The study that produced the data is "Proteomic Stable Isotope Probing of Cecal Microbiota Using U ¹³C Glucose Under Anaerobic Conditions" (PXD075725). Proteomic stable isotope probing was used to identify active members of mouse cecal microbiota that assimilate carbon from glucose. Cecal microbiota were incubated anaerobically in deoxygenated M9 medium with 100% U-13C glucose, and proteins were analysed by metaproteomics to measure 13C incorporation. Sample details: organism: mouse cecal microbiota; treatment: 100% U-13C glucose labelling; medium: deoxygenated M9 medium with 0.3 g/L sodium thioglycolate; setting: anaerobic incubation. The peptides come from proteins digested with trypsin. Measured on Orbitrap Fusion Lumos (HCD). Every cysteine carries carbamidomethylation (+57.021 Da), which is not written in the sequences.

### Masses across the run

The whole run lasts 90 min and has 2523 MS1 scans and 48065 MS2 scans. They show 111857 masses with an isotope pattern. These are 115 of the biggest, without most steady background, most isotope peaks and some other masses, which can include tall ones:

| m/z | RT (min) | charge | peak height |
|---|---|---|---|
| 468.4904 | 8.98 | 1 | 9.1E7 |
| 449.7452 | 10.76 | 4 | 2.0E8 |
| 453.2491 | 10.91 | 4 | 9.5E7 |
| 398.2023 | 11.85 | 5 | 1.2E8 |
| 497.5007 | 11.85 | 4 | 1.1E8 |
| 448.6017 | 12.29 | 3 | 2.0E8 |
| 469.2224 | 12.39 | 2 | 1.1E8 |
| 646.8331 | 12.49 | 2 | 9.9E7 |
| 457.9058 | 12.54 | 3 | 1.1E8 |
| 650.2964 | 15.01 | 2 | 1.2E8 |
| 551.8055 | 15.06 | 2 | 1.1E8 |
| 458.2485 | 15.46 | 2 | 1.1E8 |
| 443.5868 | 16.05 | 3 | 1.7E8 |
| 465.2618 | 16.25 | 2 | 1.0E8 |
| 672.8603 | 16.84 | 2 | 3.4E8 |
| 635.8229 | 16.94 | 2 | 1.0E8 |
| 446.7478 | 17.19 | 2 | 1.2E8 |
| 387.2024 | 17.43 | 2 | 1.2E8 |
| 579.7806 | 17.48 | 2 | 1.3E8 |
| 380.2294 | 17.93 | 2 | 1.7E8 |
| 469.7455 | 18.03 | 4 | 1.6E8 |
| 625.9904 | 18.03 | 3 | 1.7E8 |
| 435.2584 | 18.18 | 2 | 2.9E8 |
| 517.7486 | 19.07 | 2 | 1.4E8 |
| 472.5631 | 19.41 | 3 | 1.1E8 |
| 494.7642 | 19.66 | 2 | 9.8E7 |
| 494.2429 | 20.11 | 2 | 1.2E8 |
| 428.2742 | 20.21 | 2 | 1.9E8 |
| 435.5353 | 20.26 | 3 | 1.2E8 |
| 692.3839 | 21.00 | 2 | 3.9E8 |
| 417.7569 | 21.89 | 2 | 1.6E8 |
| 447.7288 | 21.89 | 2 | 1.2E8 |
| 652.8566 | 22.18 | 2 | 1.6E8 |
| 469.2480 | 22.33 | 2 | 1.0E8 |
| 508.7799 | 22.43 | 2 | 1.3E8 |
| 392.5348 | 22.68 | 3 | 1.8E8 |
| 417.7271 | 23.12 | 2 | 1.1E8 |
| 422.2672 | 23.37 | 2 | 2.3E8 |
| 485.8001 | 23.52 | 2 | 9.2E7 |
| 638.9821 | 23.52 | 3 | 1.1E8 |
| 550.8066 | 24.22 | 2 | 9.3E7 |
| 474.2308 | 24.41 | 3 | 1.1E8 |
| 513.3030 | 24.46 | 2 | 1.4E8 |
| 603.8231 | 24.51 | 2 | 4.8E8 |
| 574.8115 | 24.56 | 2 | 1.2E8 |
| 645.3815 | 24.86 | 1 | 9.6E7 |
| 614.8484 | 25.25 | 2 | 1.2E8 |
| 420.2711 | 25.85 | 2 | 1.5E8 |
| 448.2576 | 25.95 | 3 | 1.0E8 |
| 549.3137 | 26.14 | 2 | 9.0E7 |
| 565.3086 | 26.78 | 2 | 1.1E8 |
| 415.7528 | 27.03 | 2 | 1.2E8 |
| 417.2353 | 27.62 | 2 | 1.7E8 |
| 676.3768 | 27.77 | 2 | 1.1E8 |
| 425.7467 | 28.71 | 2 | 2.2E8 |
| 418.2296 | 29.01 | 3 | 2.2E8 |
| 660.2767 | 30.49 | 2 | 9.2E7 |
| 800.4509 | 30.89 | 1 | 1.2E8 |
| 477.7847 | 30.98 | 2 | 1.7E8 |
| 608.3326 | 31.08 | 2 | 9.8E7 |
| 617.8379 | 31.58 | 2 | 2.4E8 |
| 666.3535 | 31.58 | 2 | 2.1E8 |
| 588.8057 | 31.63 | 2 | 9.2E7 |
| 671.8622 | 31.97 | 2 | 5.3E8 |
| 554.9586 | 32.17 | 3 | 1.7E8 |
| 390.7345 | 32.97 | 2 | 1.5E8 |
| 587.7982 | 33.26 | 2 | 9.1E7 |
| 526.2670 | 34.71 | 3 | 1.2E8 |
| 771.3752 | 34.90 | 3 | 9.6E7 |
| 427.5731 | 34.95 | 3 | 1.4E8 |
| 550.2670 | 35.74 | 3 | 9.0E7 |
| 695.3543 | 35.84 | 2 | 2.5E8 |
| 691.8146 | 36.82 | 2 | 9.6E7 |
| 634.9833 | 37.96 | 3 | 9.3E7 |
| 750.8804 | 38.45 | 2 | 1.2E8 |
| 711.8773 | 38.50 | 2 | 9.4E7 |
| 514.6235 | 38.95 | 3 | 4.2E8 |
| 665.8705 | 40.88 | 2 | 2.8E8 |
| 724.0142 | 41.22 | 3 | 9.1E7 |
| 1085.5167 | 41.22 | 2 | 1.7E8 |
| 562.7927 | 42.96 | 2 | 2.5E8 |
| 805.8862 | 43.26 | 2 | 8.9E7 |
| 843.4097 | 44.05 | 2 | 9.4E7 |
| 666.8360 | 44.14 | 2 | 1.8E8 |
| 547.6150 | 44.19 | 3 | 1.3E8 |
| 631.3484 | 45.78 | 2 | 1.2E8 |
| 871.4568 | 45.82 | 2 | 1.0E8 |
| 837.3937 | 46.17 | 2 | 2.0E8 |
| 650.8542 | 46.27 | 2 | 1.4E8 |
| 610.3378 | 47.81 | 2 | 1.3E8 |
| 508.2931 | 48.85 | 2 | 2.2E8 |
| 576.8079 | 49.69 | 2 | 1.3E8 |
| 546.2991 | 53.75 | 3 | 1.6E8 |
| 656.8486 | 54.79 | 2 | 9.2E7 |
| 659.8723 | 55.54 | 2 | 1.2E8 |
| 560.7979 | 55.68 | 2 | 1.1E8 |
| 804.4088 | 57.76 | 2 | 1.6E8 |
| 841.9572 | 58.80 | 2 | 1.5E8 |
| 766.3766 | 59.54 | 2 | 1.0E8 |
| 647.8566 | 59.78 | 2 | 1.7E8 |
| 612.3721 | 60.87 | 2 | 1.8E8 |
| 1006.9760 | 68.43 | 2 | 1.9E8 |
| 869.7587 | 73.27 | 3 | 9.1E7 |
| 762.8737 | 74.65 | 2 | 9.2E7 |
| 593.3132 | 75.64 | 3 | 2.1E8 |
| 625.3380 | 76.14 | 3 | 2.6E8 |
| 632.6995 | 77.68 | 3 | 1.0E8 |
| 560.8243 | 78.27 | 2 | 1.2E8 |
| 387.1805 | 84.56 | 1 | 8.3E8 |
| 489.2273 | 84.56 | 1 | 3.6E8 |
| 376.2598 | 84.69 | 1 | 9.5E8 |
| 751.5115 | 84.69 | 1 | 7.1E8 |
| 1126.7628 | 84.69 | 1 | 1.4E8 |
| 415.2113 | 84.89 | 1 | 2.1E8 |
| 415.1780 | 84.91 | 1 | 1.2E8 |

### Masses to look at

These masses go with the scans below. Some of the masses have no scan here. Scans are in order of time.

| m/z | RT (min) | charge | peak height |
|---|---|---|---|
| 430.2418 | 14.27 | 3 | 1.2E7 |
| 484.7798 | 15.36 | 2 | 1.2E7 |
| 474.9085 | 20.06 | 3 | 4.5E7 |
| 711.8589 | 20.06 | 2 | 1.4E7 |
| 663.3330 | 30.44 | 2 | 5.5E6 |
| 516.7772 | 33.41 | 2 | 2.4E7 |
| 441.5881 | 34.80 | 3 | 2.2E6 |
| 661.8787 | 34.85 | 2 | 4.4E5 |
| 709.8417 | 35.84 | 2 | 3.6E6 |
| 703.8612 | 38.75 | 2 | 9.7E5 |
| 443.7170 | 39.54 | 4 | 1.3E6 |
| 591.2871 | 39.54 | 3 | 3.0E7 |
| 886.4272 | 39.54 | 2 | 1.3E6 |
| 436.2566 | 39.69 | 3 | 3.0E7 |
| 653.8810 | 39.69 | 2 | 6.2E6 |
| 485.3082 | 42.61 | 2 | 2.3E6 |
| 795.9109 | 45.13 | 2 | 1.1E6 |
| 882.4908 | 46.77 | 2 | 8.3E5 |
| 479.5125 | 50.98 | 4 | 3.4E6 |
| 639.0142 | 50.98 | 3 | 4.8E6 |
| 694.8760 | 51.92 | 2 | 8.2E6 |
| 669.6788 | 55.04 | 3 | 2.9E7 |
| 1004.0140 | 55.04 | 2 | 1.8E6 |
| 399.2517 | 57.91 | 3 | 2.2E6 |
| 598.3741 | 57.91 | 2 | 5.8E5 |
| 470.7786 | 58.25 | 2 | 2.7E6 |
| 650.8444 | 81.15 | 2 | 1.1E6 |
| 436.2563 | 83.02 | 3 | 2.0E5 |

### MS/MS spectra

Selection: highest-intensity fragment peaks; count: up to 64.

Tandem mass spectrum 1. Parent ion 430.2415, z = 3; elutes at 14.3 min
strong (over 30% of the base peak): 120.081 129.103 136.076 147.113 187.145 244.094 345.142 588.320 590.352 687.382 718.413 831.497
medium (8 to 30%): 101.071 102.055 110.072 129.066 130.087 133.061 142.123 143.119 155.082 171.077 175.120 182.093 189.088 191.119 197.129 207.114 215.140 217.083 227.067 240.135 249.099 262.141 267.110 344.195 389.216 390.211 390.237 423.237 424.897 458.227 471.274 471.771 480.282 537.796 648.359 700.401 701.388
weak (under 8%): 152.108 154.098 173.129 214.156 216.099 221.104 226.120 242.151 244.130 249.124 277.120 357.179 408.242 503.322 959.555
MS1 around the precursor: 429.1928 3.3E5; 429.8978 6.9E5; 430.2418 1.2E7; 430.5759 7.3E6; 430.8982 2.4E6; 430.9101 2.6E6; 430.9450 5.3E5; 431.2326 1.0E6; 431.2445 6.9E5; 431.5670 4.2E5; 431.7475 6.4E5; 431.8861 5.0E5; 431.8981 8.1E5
Sequence: not identified

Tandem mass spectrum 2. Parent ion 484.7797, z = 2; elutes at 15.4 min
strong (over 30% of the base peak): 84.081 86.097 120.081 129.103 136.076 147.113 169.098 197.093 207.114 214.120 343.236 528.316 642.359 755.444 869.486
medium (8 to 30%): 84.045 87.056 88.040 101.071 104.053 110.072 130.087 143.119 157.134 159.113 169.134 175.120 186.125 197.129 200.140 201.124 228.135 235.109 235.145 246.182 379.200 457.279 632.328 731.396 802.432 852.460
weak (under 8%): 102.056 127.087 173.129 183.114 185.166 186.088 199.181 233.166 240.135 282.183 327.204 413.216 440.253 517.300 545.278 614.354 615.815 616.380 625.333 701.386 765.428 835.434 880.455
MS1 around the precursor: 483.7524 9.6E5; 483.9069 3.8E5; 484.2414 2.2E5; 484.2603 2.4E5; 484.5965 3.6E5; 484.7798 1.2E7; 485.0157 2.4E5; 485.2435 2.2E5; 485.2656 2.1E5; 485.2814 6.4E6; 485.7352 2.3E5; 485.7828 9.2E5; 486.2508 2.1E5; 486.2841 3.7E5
Sequence: VNLNANPVK
Match confidence: 99%
Alternative assignments: nothing close
Ion assignments: 84.081: immonium K-NH3 | 86.097: immonium L/I | 87.056: immonium N | 129.103: y1-H2O | 130.087: y1-NH3 | 147.113: y1 | 169.134: int(PV-CO) | 186.088: int(NA) | 186.125: a2 | 197.093: b2-NH3 | 197.129: int(PV) | 200.140: int(NL-CO) | 214.120: b2 | 228.135: int(NL) | 246.182: y2 | 327.204: b3 | 343.236: y3 | 413.216: int(NLNA) | 440.253: y4-NH3 | 457.279: y4 | 528.316: y5 | 625.333: y6-NH3 | 642.359: y6 | 755.444: y7 | 852.460: y8-NH3 | 869.486: y8
Likely interfering peptide: YAVDEAAVK/2 at m/z 483.25, with 235.109: b2 | 517.300: y5 | 632.328: y6 | 731.396: y7 | 802.432: y8

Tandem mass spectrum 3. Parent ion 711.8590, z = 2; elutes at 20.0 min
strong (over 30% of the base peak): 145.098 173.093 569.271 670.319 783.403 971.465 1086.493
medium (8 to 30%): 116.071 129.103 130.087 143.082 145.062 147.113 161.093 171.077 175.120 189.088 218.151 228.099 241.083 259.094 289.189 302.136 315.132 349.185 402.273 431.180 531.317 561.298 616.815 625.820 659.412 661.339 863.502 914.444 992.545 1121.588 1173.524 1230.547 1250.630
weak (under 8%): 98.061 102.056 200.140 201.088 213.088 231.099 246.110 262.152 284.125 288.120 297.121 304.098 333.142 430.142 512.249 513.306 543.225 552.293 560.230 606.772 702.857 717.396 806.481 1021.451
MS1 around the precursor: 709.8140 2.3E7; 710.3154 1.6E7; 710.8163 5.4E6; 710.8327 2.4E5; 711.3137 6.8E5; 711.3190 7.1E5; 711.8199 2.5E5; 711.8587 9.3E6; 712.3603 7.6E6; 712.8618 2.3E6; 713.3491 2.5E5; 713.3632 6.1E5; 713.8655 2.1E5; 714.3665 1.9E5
Sequence: TAEEEGFKEIAAK
Match confidence: 99%
Alternative assignments: nothing close
Ion assignments: 102.056: immonium E | 129.103: y1-H2O | 130.087: y1-NH3 | 145.098: a2 | 147.113: y1 | 173.093: b2 | 200.140: y2-H2O | 218.151: y2 | 284.125: b3-H2O | 289.189: y3 | 302.136: b3 | 402.273: y4 | 431.180: b4 | 513.306: y5-H2O | 531.317: y5 | 552.293: y10-H2O++ | 561.298: y10++ | 616.815: y11-H2O++ | 625.820: y11++ | 659.412: y6 | 661.339: y12++ | 702.857: precursor-H2O++ | 806.481: y7 | 863.502: y8 | 992.545: y9 | 1021.451: b9 | 1121.588: y10 | 1250.630: y11

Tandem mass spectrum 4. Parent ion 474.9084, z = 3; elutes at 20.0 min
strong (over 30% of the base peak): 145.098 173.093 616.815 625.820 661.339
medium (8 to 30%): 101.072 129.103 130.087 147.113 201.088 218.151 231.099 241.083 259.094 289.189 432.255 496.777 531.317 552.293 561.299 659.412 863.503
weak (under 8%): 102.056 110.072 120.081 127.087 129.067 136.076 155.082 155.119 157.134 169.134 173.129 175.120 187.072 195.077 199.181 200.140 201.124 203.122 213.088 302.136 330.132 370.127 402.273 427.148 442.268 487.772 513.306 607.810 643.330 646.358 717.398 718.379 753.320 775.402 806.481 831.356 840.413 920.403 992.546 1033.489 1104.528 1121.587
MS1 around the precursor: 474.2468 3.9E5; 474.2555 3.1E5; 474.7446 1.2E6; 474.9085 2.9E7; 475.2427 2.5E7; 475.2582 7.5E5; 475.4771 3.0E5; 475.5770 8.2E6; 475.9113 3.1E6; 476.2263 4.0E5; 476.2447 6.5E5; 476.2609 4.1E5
The same neutral mass as scan 3, in a different charge state and at about the same time. Recurring here: scan 3's y6, y7, y8, y9, y10, y10++, y11++ and y12++.
Sequence: TAEEEGFKEIAAK
Match confidence: 99%
Alternative assignments: nothing close
Ion assignments: 102.056: immonium E | 120.081: immonium F | 129.103: y1-H2O | 130.087: y1-NH3 | 145.098: y3++ | 147.113: y1 | 155.082: b2-H2O | 173.093: b2 | 187.072: int(EG) | 200.140: y2-H2O | 201.088: int(AE) | 201.124: y2-NH3 | 218.151: y2 | 231.099: int(EE-CO) | 241.083: int(EE-H2O) | 259.094: int(EE) | 289.189: y3 | 302.136: b3 | 330.132: int(AEE) | 402.273: y4 | 432.255: y8++ | 442.268: int(KEIA) | 487.772: y9-H2O++ | 496.777: y9++ | 513.306: y5-H2O | 531.317: y5 | 552.293: y10-H2O++ | 561.299: y10++ | 616.815: y11-H2O++ | 625.820: y11++ | 659.412: y6 | 661.339: y12++ | 806.481: y7 | 863.503: y8 | 992.546: y9 | 1121.587: y10

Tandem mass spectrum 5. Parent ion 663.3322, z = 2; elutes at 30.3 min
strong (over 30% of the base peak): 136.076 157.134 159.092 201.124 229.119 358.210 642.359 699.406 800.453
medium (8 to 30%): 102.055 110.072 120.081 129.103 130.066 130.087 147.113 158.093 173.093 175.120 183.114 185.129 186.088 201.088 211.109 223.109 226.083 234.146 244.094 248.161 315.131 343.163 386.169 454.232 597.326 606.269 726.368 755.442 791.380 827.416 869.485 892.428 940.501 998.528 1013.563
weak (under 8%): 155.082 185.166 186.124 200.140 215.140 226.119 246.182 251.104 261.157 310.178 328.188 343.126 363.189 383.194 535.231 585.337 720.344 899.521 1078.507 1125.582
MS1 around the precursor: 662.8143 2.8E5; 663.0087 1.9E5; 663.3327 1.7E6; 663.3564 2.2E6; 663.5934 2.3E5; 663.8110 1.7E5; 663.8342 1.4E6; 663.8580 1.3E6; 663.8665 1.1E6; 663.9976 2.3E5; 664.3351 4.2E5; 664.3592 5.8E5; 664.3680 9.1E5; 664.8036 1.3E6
Sequence: AENALTESYLSK
Match confidence: 99%
Alternative assignments: nothing close
Ion assignments: 102.055: immonium E | 129.103: y1-H2O | 130.087: y1-NH3 | 136.076: immonium Y | 147.113: y1 | 173.093: a2 | 201.088: b2 | 234.146: y2 | 315.131: b3 | 386.169: b4 | 597.326: y5 | 726.368: y6 | 827.416: y7 | 940.501: y8 | 1125.582: y10
Likely interfering peptide: ALENVTPQVEVK/2 at m/z 663.87, with 185.129: b2 | 246.182: y2 | 699.406: y6 | 800.453: y7 | 899.521: y8 | 1013.563: y9

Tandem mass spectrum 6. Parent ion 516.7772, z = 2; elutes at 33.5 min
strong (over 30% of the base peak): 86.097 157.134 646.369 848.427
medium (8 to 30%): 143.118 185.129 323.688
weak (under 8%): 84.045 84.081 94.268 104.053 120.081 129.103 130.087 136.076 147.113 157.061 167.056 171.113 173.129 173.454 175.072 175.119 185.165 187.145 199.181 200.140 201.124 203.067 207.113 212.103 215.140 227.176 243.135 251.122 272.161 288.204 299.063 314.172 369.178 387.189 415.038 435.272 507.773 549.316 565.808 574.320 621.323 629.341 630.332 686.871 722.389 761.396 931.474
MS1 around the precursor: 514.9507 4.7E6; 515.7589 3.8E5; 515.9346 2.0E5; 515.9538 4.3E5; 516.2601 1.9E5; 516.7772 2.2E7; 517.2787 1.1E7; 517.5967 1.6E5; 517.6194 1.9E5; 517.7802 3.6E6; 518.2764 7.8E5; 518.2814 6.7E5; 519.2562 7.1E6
Sequence: AISDPNFLR
Match confidence: 99%
Alternative assignments: nothing close
Ion assignments: 86.097: immonium L/I | 120.081: immonium F | 157.134: a2 | 173.129: int(IS-CO) | 175.072: int(SD-CO) | 175.119: y1 | 185.129: b2 | 201.124: int(IS) | 203.067: int(SD) | 212.103: int(PN) | 272.161: b3 | 288.204: y2 | 323.688: y5++ | 369.178: b4-H2O | 387.189: b4 | 435.272: y3 | 507.773: precursor-H2O++ | 549.316: y4 | 629.341: y5-NH3 | 646.369: y5 | 761.396: y6 | 848.427: y7

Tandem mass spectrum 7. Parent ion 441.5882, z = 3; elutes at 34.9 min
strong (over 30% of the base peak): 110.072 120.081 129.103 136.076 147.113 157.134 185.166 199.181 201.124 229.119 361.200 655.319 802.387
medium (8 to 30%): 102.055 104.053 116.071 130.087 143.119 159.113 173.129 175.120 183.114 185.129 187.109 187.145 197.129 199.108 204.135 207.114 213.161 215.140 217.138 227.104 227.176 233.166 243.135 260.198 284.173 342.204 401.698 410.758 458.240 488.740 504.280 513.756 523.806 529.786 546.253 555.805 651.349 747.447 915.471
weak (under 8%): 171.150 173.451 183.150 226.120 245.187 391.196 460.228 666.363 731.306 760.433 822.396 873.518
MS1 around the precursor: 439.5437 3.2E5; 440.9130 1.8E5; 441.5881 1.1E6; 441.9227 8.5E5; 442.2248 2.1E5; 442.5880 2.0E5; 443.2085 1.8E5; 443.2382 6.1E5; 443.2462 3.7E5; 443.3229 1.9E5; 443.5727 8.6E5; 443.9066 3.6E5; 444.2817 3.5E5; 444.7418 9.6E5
Sequence: VLPEHNLLM(+15.99)IK
Match confidence: 90%
Alternative assignments: nothing close
Ion assignments: 102.055: immonium E | 104.053: immonium M | 110.072: immonium H | 129.103: y1-H2O | 130.087: y1-NH3 | 147.113: y1 | 185.166: a2 | 213.161: b2 | 260.198: y2 | 523.806: y9-CH4SO++ | 555.805: y9++ | 747.447: y6

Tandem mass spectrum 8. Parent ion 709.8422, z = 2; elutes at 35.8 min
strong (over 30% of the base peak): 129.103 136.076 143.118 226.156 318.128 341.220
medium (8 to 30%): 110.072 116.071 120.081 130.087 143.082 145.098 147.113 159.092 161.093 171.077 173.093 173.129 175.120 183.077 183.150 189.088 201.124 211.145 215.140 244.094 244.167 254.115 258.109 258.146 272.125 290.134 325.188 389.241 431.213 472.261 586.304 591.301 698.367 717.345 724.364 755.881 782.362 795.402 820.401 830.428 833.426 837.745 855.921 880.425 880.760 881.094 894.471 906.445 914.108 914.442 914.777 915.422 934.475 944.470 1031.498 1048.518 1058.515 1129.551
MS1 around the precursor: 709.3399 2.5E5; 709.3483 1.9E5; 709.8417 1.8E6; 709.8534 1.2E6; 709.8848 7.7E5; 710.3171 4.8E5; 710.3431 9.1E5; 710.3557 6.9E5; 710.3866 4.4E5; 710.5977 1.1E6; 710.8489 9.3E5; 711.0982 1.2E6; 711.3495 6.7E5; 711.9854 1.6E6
Sequence: TSTANNIMNMPKP
Match confidence: 99%
Alternative assignments: nothing close
Ion assignments: 116.071: y1 | 161.093: a2 | 171.077: b2-H2O | 189.088: b2 | 226.156: y2-H2O | 244.167: y2 | 272.125: b3-H2O | 290.134: b3 | 341.220: y3 | 472.261: y4 | 586.304: y5 | 717.345: y6 | 830.428: y7 | 944.470: y8 | 1058.515: y9 | 1129.551: y10

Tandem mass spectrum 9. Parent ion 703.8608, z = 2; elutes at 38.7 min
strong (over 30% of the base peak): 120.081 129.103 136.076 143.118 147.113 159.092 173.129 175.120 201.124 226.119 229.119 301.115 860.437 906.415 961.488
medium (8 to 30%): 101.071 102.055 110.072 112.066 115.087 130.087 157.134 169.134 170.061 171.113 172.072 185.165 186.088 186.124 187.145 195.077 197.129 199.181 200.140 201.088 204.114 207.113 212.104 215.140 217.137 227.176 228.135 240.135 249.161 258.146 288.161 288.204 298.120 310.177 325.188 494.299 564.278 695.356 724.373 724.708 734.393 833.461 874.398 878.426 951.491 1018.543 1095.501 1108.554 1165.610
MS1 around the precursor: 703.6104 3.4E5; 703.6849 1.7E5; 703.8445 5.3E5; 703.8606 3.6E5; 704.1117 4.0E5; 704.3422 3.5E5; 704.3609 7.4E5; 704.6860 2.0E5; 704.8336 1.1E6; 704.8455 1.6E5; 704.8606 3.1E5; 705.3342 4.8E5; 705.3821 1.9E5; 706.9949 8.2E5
Sequence: unknown

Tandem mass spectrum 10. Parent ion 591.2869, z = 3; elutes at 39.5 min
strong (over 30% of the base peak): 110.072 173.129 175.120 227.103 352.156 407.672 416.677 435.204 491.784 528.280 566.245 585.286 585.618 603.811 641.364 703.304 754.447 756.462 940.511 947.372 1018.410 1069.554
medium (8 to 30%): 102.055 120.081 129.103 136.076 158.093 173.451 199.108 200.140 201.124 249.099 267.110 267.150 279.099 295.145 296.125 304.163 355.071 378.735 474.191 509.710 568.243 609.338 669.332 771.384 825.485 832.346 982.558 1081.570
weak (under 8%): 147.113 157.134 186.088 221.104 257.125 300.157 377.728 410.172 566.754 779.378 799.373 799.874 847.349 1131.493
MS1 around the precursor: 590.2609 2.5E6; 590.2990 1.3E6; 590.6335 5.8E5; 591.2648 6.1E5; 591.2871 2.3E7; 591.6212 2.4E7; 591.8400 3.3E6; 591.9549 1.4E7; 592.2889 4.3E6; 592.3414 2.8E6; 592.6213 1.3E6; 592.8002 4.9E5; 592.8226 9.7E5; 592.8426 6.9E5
Sequence: RLEEILADEHMMER
Match confidence: 99%
Alternative assignments: nothing close
Ion assignments: 102.055: immonium E | 110.072: immonium H | 158.093: y1-NH3 | 175.120: y1 | 249.099: int(EH-H2O) | 267.110: int(EH) | 300.157: int(LAD) | 304.163: y2 | 352.156: y5++ | 377.728: b6++ | 407.672: y6-H2O++ | 416.677: y6++ | 435.204: y3 | 474.191: y7++ | 509.710: y8++ | 528.280: b4 | 566.245: y4 | 585.286: precursor-H2O+++ | 585.618: precursor-NH3+++ | 603.811: b10++ | 641.364: b5 | 669.332: b11++ | 703.304: y5 | 754.447: b6 | 799.373: b13++ | 799.874: b13++ isotope | 825.485: b7 | 832.346: y6 | 940.511: b8 | 947.372: y7 | 1018.410: y8 | 1069.554: b9 | 1131.493: y9

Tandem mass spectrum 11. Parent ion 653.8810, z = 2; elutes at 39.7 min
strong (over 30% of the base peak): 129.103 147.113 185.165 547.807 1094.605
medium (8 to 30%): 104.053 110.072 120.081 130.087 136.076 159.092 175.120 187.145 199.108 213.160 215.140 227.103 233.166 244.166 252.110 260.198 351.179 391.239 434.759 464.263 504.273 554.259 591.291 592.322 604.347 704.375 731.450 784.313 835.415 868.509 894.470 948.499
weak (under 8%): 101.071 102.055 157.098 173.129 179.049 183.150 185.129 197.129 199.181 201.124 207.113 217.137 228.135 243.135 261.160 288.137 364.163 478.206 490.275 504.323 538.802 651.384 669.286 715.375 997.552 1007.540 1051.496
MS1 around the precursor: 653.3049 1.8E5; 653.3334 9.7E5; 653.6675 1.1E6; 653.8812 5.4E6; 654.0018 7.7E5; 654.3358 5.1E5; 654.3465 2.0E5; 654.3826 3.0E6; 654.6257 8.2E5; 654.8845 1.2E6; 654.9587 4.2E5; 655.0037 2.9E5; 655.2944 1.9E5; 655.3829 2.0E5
Compared with scan 7, this peptide measures about 16.00 Da lighter. The peaks in common include that scan's b2, y1 and y2. Moved by the same mass, divided by the ion's charge: scan 7's y6 to 731.450, y9++ to 547.807.
Sequence: VLPEHNLLMIK
Match confidence: 99%
Alternative assignments: nothing close
Ion assignments: 102.055: immonium E | 104.053: immonium M | 110.072: immonium H | 129.103: y1-H2O | 130.087: y1-NH3 | 147.113: y1 | 185.165: a2 | 199.108: int(PE-CO) | 213.160: b2 | 227.103: int(PE) | 228.135: int(NL) | 252.110: int(HN) | 260.198: y2 | 364.163: int(PEH) | 391.239: y3 | 434.759: y7++ | 478.206: int(PEHN) | 490.275: y8-H2O++ | 504.323: y4 | 538.802: y9-H2O++ | 547.807: y9++ | 591.291: int(PEHNL) | 604.347: y10++ | 704.375: int(PEHNLL) | 731.450: y6 | 868.509: y7 | 997.552: y8 | 1094.605: y9

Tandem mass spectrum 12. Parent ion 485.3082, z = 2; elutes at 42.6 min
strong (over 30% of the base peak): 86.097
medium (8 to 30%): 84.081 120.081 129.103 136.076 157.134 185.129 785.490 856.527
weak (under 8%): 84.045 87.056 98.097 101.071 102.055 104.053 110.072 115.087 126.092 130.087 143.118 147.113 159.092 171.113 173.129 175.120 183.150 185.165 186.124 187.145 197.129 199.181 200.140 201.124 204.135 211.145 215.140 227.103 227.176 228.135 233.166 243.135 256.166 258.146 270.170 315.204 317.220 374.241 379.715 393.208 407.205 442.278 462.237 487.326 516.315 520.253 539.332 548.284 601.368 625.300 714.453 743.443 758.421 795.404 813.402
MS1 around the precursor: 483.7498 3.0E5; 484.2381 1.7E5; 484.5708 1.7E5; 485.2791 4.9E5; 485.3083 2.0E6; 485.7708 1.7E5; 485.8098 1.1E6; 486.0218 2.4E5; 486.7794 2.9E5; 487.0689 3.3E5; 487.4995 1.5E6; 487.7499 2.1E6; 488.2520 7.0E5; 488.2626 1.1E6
Sequence: IAALQVNLK
Match confidence: 99%
Alternative assignments: nothing close
Ion assignments: 84.045: immonium Q-NH3 | 84.081: immonium K-NH3 | 86.097: immonium L/I | 87.056: immonium N | 101.071: immonium Q | 129.103: y1-H2O | 130.087: y1-NH3 | 147.113: y1 | 157.134: a2 | 185.129: b2 | 200.140: int(QV-CO) | 228.135: int(QV) | 256.166: b3 | 374.241: y3 | 601.368: y5 | 714.453: y6 | 785.490: y7 | 856.527: y8

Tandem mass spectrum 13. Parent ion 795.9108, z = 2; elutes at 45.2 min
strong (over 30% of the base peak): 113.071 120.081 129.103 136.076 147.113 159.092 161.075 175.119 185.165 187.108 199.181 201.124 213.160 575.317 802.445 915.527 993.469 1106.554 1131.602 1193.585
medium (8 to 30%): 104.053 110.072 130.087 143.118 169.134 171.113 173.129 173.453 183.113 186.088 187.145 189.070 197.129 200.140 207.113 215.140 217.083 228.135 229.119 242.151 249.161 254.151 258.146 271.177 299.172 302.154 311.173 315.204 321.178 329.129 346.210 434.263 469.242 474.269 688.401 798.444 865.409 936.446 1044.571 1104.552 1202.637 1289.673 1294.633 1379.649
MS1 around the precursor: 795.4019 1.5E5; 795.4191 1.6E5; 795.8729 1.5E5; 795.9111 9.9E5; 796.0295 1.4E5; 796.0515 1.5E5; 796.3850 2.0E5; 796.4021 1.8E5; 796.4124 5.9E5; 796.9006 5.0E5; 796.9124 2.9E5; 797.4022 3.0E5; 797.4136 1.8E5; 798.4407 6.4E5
Sequence: GMLSASELNITQAQK
Match confidence: 99%
Alternative assignments: nothing close
Ion assignments: 104.053: immonium M | 129.103: y1-H2O | 130.087: y1-NH3 | 147.113: y1 | 161.075: a2 | 189.070: b2 | 258.146: y2-NH3 | 302.154: b3 | 346.210: y3 | 474.269: y4 | 575.317: y5 | 688.401: y6 | 802.445: y7 | 915.527: y8 | 1044.571: y9 | 1131.602: y10 | 1202.637: y11 | 1289.673: y12

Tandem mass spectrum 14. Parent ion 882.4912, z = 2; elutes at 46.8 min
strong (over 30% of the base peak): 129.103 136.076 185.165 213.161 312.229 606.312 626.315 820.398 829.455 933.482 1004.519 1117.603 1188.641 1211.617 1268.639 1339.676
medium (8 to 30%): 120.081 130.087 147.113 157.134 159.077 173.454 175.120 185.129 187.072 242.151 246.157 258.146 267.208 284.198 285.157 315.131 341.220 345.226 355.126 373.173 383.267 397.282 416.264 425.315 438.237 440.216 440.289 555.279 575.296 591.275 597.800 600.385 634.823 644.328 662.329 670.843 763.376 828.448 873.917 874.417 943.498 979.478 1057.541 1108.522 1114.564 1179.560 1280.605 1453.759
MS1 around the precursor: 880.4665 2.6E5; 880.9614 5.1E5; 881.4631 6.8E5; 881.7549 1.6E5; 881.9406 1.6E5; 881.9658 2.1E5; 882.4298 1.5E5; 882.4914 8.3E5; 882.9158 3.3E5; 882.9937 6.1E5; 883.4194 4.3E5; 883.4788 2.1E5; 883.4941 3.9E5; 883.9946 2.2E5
Sequence: IVVIAGPGNNGGDALAVAR
Match confidence: 99%
Alternative assignments: nothing close
Ion assignments: 157.134: int(IA-CO) | 159.077: int(DA-CO) | 175.120: y1 | 185.129: int(IA) | 185.165: a2 | 187.072: int(DA) | 213.161: b2 | 242.151: int(IAG) | 246.157: y2 | 284.198: int(VIA) | 312.229: b3 | 341.220: int(VIAG) | 345.226: y3 | 383.267: int(VVIA) | 416.264: y4 | 425.315: b4 | 597.800: y13-NH3++ | 600.385: y6 | 606.312: y13++ | 626.315: y14-NH3++ | 634.823: y14++ | 829.455: y9 | 943.498: y10 | 1057.541: y11 | 1114.564: y12 | 1211.617: y13 | 1268.639: y14 | 1339.676: y15

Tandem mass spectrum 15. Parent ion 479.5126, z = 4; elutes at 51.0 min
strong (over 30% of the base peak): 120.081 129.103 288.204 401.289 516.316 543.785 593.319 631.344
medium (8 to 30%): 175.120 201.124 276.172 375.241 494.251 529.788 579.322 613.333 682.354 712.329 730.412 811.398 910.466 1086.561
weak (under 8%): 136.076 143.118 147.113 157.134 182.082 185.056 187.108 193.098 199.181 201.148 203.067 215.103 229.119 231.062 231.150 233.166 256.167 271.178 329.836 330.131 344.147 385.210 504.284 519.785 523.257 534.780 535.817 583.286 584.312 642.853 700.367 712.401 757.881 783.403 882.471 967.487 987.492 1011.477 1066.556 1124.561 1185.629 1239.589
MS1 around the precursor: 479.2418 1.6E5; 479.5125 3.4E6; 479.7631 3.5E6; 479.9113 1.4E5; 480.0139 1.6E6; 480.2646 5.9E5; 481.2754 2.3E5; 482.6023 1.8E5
Sequence: FKVEPDRDVVVDDLIR
Match confidence: 98%
Alternative assignments: nothing close
Ion assignments: 120.081: immonium F | 175.120: y1 | 187.108: int(DV-CO) | 201.124: int(VE-CO) | 201.148: y3++ | 203.067: int(DD-CO) | 215.103: int(DV) | 229.119: int(VE) | 231.062: int(DD) | 271.178: y2-NH3 | 276.172: b2 | 288.204: y2 | 329.836: b8+++ | 330.131: int(VDD) | 344.147: int(DDL) | 375.241: b3 | 401.289: y3 | 494.251: b8++ | 504.284: b4 | 516.316: y4 | 534.780: b9-H2O++ | 543.785: b9++ | 583.286: int(PDRDV) | 584.312: b5-NH3 | 593.319: b10++ | 613.333: y5-H2O | 631.344: y5 | 642.853: b11++ | 682.354: int(PDRDVV) | 700.367: b12++ | 712.401: y6-H2O | 730.412: y6 | 757.881: b13++ | 987.492: b8 | 1086.561: b9 | 1185.629: b10

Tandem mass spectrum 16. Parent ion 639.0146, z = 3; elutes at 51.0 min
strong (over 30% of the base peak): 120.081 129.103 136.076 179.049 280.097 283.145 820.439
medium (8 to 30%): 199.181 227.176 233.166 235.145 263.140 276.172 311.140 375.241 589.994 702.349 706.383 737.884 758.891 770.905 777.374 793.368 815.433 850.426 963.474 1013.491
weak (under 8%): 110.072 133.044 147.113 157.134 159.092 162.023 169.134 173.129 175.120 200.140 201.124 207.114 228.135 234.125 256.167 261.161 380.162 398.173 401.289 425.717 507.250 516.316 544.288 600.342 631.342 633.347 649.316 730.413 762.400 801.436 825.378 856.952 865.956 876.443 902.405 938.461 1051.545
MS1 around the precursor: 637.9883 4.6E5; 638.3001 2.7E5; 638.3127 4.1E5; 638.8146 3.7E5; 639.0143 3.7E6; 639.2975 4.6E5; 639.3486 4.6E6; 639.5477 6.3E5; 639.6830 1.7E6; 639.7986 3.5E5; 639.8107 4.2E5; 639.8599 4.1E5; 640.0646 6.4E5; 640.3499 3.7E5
Same neutral mass as scan 15, in a different charge state and at about the same time. Recurring here: that scan's b2, b3, y1, y3, y4, y5 and y6.
Sequence: FKVEPDRDVVVDDLIR
Match confidence: 99%
Alternative assignments: nothing close
Ion assignments: 120.081: immonium F | 175.120: y1 | 276.172: b2 | 375.241: b3 | 401.289: y3 | 516.316: y4 | 589.994: y15+++ | 600.342: y10++ | 631.342: y5 | 633.347: precursor-NH3+++ | 706.383: y12++ | 730.413: y6 | 770.905: y13++ | 820.439: y14++

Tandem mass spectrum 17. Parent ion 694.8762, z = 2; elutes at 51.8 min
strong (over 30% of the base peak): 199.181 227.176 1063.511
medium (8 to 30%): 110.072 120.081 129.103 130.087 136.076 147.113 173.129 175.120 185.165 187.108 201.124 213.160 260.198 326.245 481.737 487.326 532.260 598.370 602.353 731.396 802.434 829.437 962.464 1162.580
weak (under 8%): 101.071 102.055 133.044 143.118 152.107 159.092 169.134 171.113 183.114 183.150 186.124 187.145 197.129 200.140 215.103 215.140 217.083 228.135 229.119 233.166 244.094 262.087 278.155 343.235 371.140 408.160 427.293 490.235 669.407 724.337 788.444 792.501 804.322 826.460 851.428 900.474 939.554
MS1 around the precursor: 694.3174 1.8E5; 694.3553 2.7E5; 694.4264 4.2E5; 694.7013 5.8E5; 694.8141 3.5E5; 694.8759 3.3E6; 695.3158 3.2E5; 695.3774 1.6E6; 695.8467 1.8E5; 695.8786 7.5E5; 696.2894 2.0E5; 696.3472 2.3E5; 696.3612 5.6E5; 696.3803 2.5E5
Sequence: LLVTCAEDNLLK
Match confidence: 99%
Alternative assignments: nothing close
Ion assignments: 102.055: immonium E | 129.103: y1-H2O | 130.087: y1-NH3 | 133.044: immonium C(cam) | 147.113: y1 | 173.129: int(VT-CO) | 183.114: int(VT-H2O) | 185.165: int(LV-CO) | 199.181: a2 | 200.140: int(NL-CO) | 201.124: int(VT) | 213.160: int(LV) | 227.176: b2 | 228.135: int(NL) | 260.198: y2 | 262.087: int(TC) | 326.245: b3 | 427.293: b4 | 481.737: y8++ | 487.326: y4 | 532.260: y9++ | 602.353: y5 | 731.396: y6 | 802.434: y7 | 962.464: y8 | 1063.511: y9 | 1162.580: y10
Likely interfering peptide: IREWIAGINEACAPIVNR/3 at m/z 694.70, with 175.120: y1 | 598.370: y5 | 669.407: y6 | 826.460: b7 | 829.437: y7 | 900.474: y8

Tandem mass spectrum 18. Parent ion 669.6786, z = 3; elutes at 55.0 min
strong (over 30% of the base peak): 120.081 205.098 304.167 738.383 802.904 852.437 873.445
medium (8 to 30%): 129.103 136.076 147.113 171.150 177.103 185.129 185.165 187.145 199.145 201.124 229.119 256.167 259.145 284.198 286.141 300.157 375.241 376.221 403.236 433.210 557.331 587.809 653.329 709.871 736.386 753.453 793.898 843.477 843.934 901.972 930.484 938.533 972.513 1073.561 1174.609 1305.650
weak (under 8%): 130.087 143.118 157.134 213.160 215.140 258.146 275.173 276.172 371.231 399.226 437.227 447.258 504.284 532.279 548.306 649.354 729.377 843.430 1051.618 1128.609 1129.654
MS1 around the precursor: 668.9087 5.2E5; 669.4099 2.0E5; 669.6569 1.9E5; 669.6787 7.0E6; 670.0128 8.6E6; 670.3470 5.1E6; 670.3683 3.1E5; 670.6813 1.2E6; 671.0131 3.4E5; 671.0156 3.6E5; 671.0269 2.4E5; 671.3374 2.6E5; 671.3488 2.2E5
Sequence: FGVVEGLMTTVHSTTATQK
Match confidence: 99%
Alternative assignments: nothing close
Ion assignments: 120.081: immonium F | 129.103: y1-H2O | 130.087: y1-NH3 | 147.113: y1 | 171.150: int(VV-CO) | 177.103: a2 | 199.145: int(VV) | 201.124: int(TV) | 205.098: b2 | 229.119: int(VE) | 256.167: int(GVV) | 258.146: y2-NH3 | 275.173: y2 | 276.172: a3 | 286.141: int(VEG) | 300.157: int(EGL) | 304.167: b3 | 375.241: a4 | 376.221: y3 | 399.226: int(VEGL) | 403.236: b4 | 433.210: int(MTTV) | 437.227: y8++ | 447.258: y4 | 504.284: a5 | 532.279: b5 | 548.306: y5 | 587.809: y11++ | 649.354: y6 | 653.329: y12++ | 709.871: y13++ | 729.377: y14-H2O++ | 736.386: y7 | 738.383: y14++ | 793.898: y15-H2O++ | 802.904: y15++ | 843.430: y16-H2O++ | 843.934: y16-H2O++ isotope | 852.437: y16++ | 873.445: y8 | 901.972: y17++ | 930.484: y18++ | 972.513: y9 | 1073.561: y10 | 1174.609: y11 | 1305.650: y12

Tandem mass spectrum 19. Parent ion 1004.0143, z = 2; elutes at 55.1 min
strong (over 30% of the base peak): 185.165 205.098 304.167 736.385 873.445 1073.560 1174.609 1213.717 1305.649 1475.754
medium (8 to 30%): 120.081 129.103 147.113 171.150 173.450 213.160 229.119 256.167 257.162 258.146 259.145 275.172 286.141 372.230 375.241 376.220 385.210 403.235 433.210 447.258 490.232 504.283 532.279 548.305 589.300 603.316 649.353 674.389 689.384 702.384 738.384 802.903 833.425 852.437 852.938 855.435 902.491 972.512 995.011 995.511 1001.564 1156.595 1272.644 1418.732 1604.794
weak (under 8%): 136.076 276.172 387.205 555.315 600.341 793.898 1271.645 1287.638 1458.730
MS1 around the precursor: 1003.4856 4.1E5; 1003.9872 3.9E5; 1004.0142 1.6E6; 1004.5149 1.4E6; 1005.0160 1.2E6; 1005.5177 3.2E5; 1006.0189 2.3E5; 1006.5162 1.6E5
Same neutral mass as scan 18, at another charge and at about the same time. Recurring here: that scan's y8, y9, y10, y11, y12, y14++, y15++ and y16++.
Sequence: FGVVEGLMTTVHSTTATQK
Match confidence: 99%
Alternative assignments: nothing close
Ion assignments: 120.081: immonium F | 129.103: y1-H2O | 147.113: y1 | 205.098: b2 | 229.119: int(VE) | 256.167: int(GVV) | 257.162: y2-H2O | 258.146: y2-NH3 | 275.172: y2 | 276.172: a3 | 286.141: int(VEG) | 304.167: b3 | 375.241: a4 | 376.220: y3 | 385.210: int(GVVE) | 403.235: b4 | 433.210: int(MTTV) | 447.258: y4 | 504.283: a5 | 532.279: b5 | 548.305: y5 | 589.300: b6 | 649.353: y6 | 674.389: a7 | 702.384: b7 | 736.385: y7 | 738.384: y14++ | 793.898: y15-H2O++ | 802.903: y15++ | 833.425: b8 | 852.437: y16++ | 852.938: y16++ isotope | 855.435: y8-H2O | 873.445: y8 | 972.512: y9 | 995.011: precursor-H2O++ | 995.511: precursor-NH3++ | 1073.560: y10 | 1156.595: y11-H2O | 1174.609: y11 | 1271.645: b12 | 1272.644: b12 isotope | 1287.638: y12-H2O | 1305.649: y12 | 1418.732: y13 | 1458.730: y14-NH3 | 1475.754: y14 | 1604.794: y15

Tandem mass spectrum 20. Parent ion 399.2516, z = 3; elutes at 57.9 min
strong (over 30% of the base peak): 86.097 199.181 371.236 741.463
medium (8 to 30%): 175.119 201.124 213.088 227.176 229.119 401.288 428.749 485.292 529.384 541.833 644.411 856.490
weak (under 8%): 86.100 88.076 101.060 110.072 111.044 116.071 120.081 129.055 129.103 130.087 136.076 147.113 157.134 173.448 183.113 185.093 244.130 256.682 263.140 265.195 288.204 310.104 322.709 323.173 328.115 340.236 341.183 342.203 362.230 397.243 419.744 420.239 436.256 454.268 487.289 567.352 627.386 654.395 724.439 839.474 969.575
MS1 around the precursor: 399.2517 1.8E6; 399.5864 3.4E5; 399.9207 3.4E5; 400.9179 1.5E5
Sequence: LLLDPDKLLR
Match confidence: 99%
Alternative assignments: nothing close
Ion assignments: 86.097: immonium L/I | 175.119: y1 | 185.093: int(DP-CO) | 199.181: a2 | 201.124: int(LD-CO) | 213.088: int(DP) | 227.176: b2 | 229.119: int(LD) | 244.130: int(DK) | 256.682: y4-NH3++ | 265.195: y4++ | 288.204: y2 | 322.709: y5++ | 328.115: int(DPD) | 341.183: int(PDK) | 342.203: int(LLD) | 362.230: y6-H2O++ | 371.236: y6++ | 401.288: y3 | 419.744: y7-H2O++ | 420.239: y7-NH3++ | 428.749: y7++ | 454.268: int(PDKL) | 485.292: y8++ | 529.384: y4 | 541.833: y9++ | 567.352: int(PDKLL) | 627.386: y5-NH3 | 644.411: y5 | 724.439: y6-NH3 | 741.463: y6 | 856.490: y7 | 969.575: y8

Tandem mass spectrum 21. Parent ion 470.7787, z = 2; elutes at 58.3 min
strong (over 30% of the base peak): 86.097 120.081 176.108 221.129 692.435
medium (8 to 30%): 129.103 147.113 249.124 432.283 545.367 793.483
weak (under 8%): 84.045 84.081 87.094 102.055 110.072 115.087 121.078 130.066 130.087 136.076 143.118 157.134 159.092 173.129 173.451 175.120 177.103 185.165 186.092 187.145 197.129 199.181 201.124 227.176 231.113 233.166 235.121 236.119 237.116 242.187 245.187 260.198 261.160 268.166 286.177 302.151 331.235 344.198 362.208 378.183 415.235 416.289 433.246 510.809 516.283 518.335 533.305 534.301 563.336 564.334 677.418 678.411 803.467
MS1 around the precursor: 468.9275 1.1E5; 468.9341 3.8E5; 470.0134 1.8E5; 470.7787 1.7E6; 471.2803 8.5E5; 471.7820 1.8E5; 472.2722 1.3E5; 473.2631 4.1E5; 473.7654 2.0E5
Sequence: FTFLTALK
Match confidence: 99%
Alternative assignments: nothing close
Ion assignments: 84.081: immonium K-NH3 | 86.097: immonium L/I | 120.081: immonium F | 129.103: y1-H2O | 130.087: y1-NH3 | 147.113: y1 | 221.129: a2 | 231.113: b2-H2O | 233.166: int(FL-CO) | 242.187: y2-H2O | 249.124: b2 | 260.198: y2 | 261.160: int(FL) | 268.166: int(LTA-H2O) | 286.177: int(LTA) | 331.235: y3 | 344.198: int(TFL-H2O) | 362.208: int(TFL) | 378.183: b3-H2O | 432.283: y4 | 433.246: int(FLTA) | 545.367: y5 | 692.435: y6 | 793.483: y7

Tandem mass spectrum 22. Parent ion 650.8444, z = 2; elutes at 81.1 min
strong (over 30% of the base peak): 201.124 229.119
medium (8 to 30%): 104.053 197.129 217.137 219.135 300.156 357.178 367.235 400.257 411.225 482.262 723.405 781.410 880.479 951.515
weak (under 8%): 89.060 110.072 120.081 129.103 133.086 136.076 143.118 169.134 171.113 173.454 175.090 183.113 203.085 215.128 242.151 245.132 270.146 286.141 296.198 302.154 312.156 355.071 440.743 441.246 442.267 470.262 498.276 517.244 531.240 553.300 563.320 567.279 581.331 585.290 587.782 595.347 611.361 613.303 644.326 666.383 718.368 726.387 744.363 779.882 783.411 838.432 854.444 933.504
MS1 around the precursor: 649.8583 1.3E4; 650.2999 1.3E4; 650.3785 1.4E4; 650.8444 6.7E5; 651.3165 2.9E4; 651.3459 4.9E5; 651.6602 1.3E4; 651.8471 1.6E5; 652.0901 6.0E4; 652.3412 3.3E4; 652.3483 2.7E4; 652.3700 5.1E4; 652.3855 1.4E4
Sequence: DIAGLDPVVAMLS
Match confidence: 99%
Alternative assignments: nothing close
Ion assignments: 104.053: immonium M | 143.118: int(GL-CO) | 169.134: int(PV-CO) | 171.113: int(GL) | 175.090: int(AM-CO) | 197.129: int(PV) | 201.124: a2 | 203.085: int(AM) | 217.137: int(ML-CO) | 219.135: y2 | 229.119: b2 | 242.151: int(IAG) | 245.132: int(ML) | 286.141: int(GLD) | 296.198: int(PVV) | 300.156: b3 | 302.154: int(VAM) | 312.156: int(DPV) | 357.178: b4 | 367.235: int(PVVA) | 411.225: int(DPVV) | 442.267: a5 | 470.262: b5 | 498.276: int(PVVAM) | 567.279: b6-H2O | 585.290: b6 | 611.361: int(PVVAML) | 781.410: b8 | 880.479: b9 | 933.504: b10-H2O | 951.515: b10

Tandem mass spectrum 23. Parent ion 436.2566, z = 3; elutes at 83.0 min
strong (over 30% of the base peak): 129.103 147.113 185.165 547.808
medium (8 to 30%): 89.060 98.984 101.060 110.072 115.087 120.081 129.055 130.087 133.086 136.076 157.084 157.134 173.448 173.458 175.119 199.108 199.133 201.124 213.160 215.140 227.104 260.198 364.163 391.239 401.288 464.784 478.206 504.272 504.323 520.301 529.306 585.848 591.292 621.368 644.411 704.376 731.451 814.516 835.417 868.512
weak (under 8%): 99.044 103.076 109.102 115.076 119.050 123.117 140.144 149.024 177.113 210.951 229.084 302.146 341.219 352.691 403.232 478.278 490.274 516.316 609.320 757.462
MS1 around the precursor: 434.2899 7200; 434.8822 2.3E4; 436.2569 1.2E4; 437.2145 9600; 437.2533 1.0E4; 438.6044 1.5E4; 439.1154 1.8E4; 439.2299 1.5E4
The same neutral mass as scan 11, at another charge, but 43 min later. Shared peaks include that scan's b2, y1, y2, y3, y4, y6, y7 and y9++.
Sequence: VLPEHNLLMIK
Match confidence: 99%
Alternative assignments: nothing close
Ion assignments: 110.072: immonium H | 129.103: y1-H2O | 130.087: y1-NH3 | 147.113: y1 | 185.165: a2 | 213.160: b2 | 260.198: y2 | 341.219: int(NLL) | 364.163: int(PEH) | 391.239: y3 | 403.232: y10+++ | 478.206: int(PEHN) | 478.278: int(HNLL) | 490.274: y8-H2O++ | 504.323: y4 | 547.808: y9++ | 591.292: int(PEHNL) | 704.376: int(PEHNLL) | 731.451: y6 | 868.512: y7

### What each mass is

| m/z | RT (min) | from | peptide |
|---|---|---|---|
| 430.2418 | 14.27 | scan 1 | not assigned |
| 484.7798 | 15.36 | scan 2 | VNLNANPVK |
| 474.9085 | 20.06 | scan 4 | TAEEEGFKEIAAK |
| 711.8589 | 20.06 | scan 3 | TAEEEGFKEIAAK |
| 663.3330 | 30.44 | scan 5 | AENALTESYLSK |
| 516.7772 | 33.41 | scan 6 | AISDPNFLR |
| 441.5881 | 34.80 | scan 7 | VLPEHNLLM(+15.99)IK |
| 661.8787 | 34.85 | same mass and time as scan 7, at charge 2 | VLPEHNLLM(+15.99)IK |
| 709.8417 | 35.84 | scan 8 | TSTANNIMNMPKP |
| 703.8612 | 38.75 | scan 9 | not assigned |
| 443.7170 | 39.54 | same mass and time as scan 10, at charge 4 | RLEEILADEHMMER |
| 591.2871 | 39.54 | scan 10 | RLEEILADEHMMER |
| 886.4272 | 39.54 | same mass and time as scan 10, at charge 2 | RLEEILADEHMMER |
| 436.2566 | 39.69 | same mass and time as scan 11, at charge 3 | VLPEHNLLMIK |
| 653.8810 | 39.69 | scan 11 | VLPEHNLLMIK |
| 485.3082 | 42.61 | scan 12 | IAALQVNLK |
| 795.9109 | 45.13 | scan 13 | GMLSASELNITQAQK |
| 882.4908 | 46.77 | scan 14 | IVVIAGPGNNGGDALAVAR |
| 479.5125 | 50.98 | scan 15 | FKVEPDRDVVVDDLIR |
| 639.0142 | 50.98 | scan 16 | FKVEPDRDVVVDDLIR |
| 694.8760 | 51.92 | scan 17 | LLVTCAEDNLLK |
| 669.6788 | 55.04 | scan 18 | FGVVEGLMTTVHSTTATQK |
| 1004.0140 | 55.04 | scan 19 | FGVVEGLMTTVHSTTATQK |
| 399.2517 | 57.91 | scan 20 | LLLDPDKLLR |
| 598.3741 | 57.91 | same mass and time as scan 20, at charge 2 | LLLDPDKLLR |
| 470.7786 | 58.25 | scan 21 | FTFLTALK |
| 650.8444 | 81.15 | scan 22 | DIAGLDPVVAMLS |
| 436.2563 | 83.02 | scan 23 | VLPEHNLLMIK |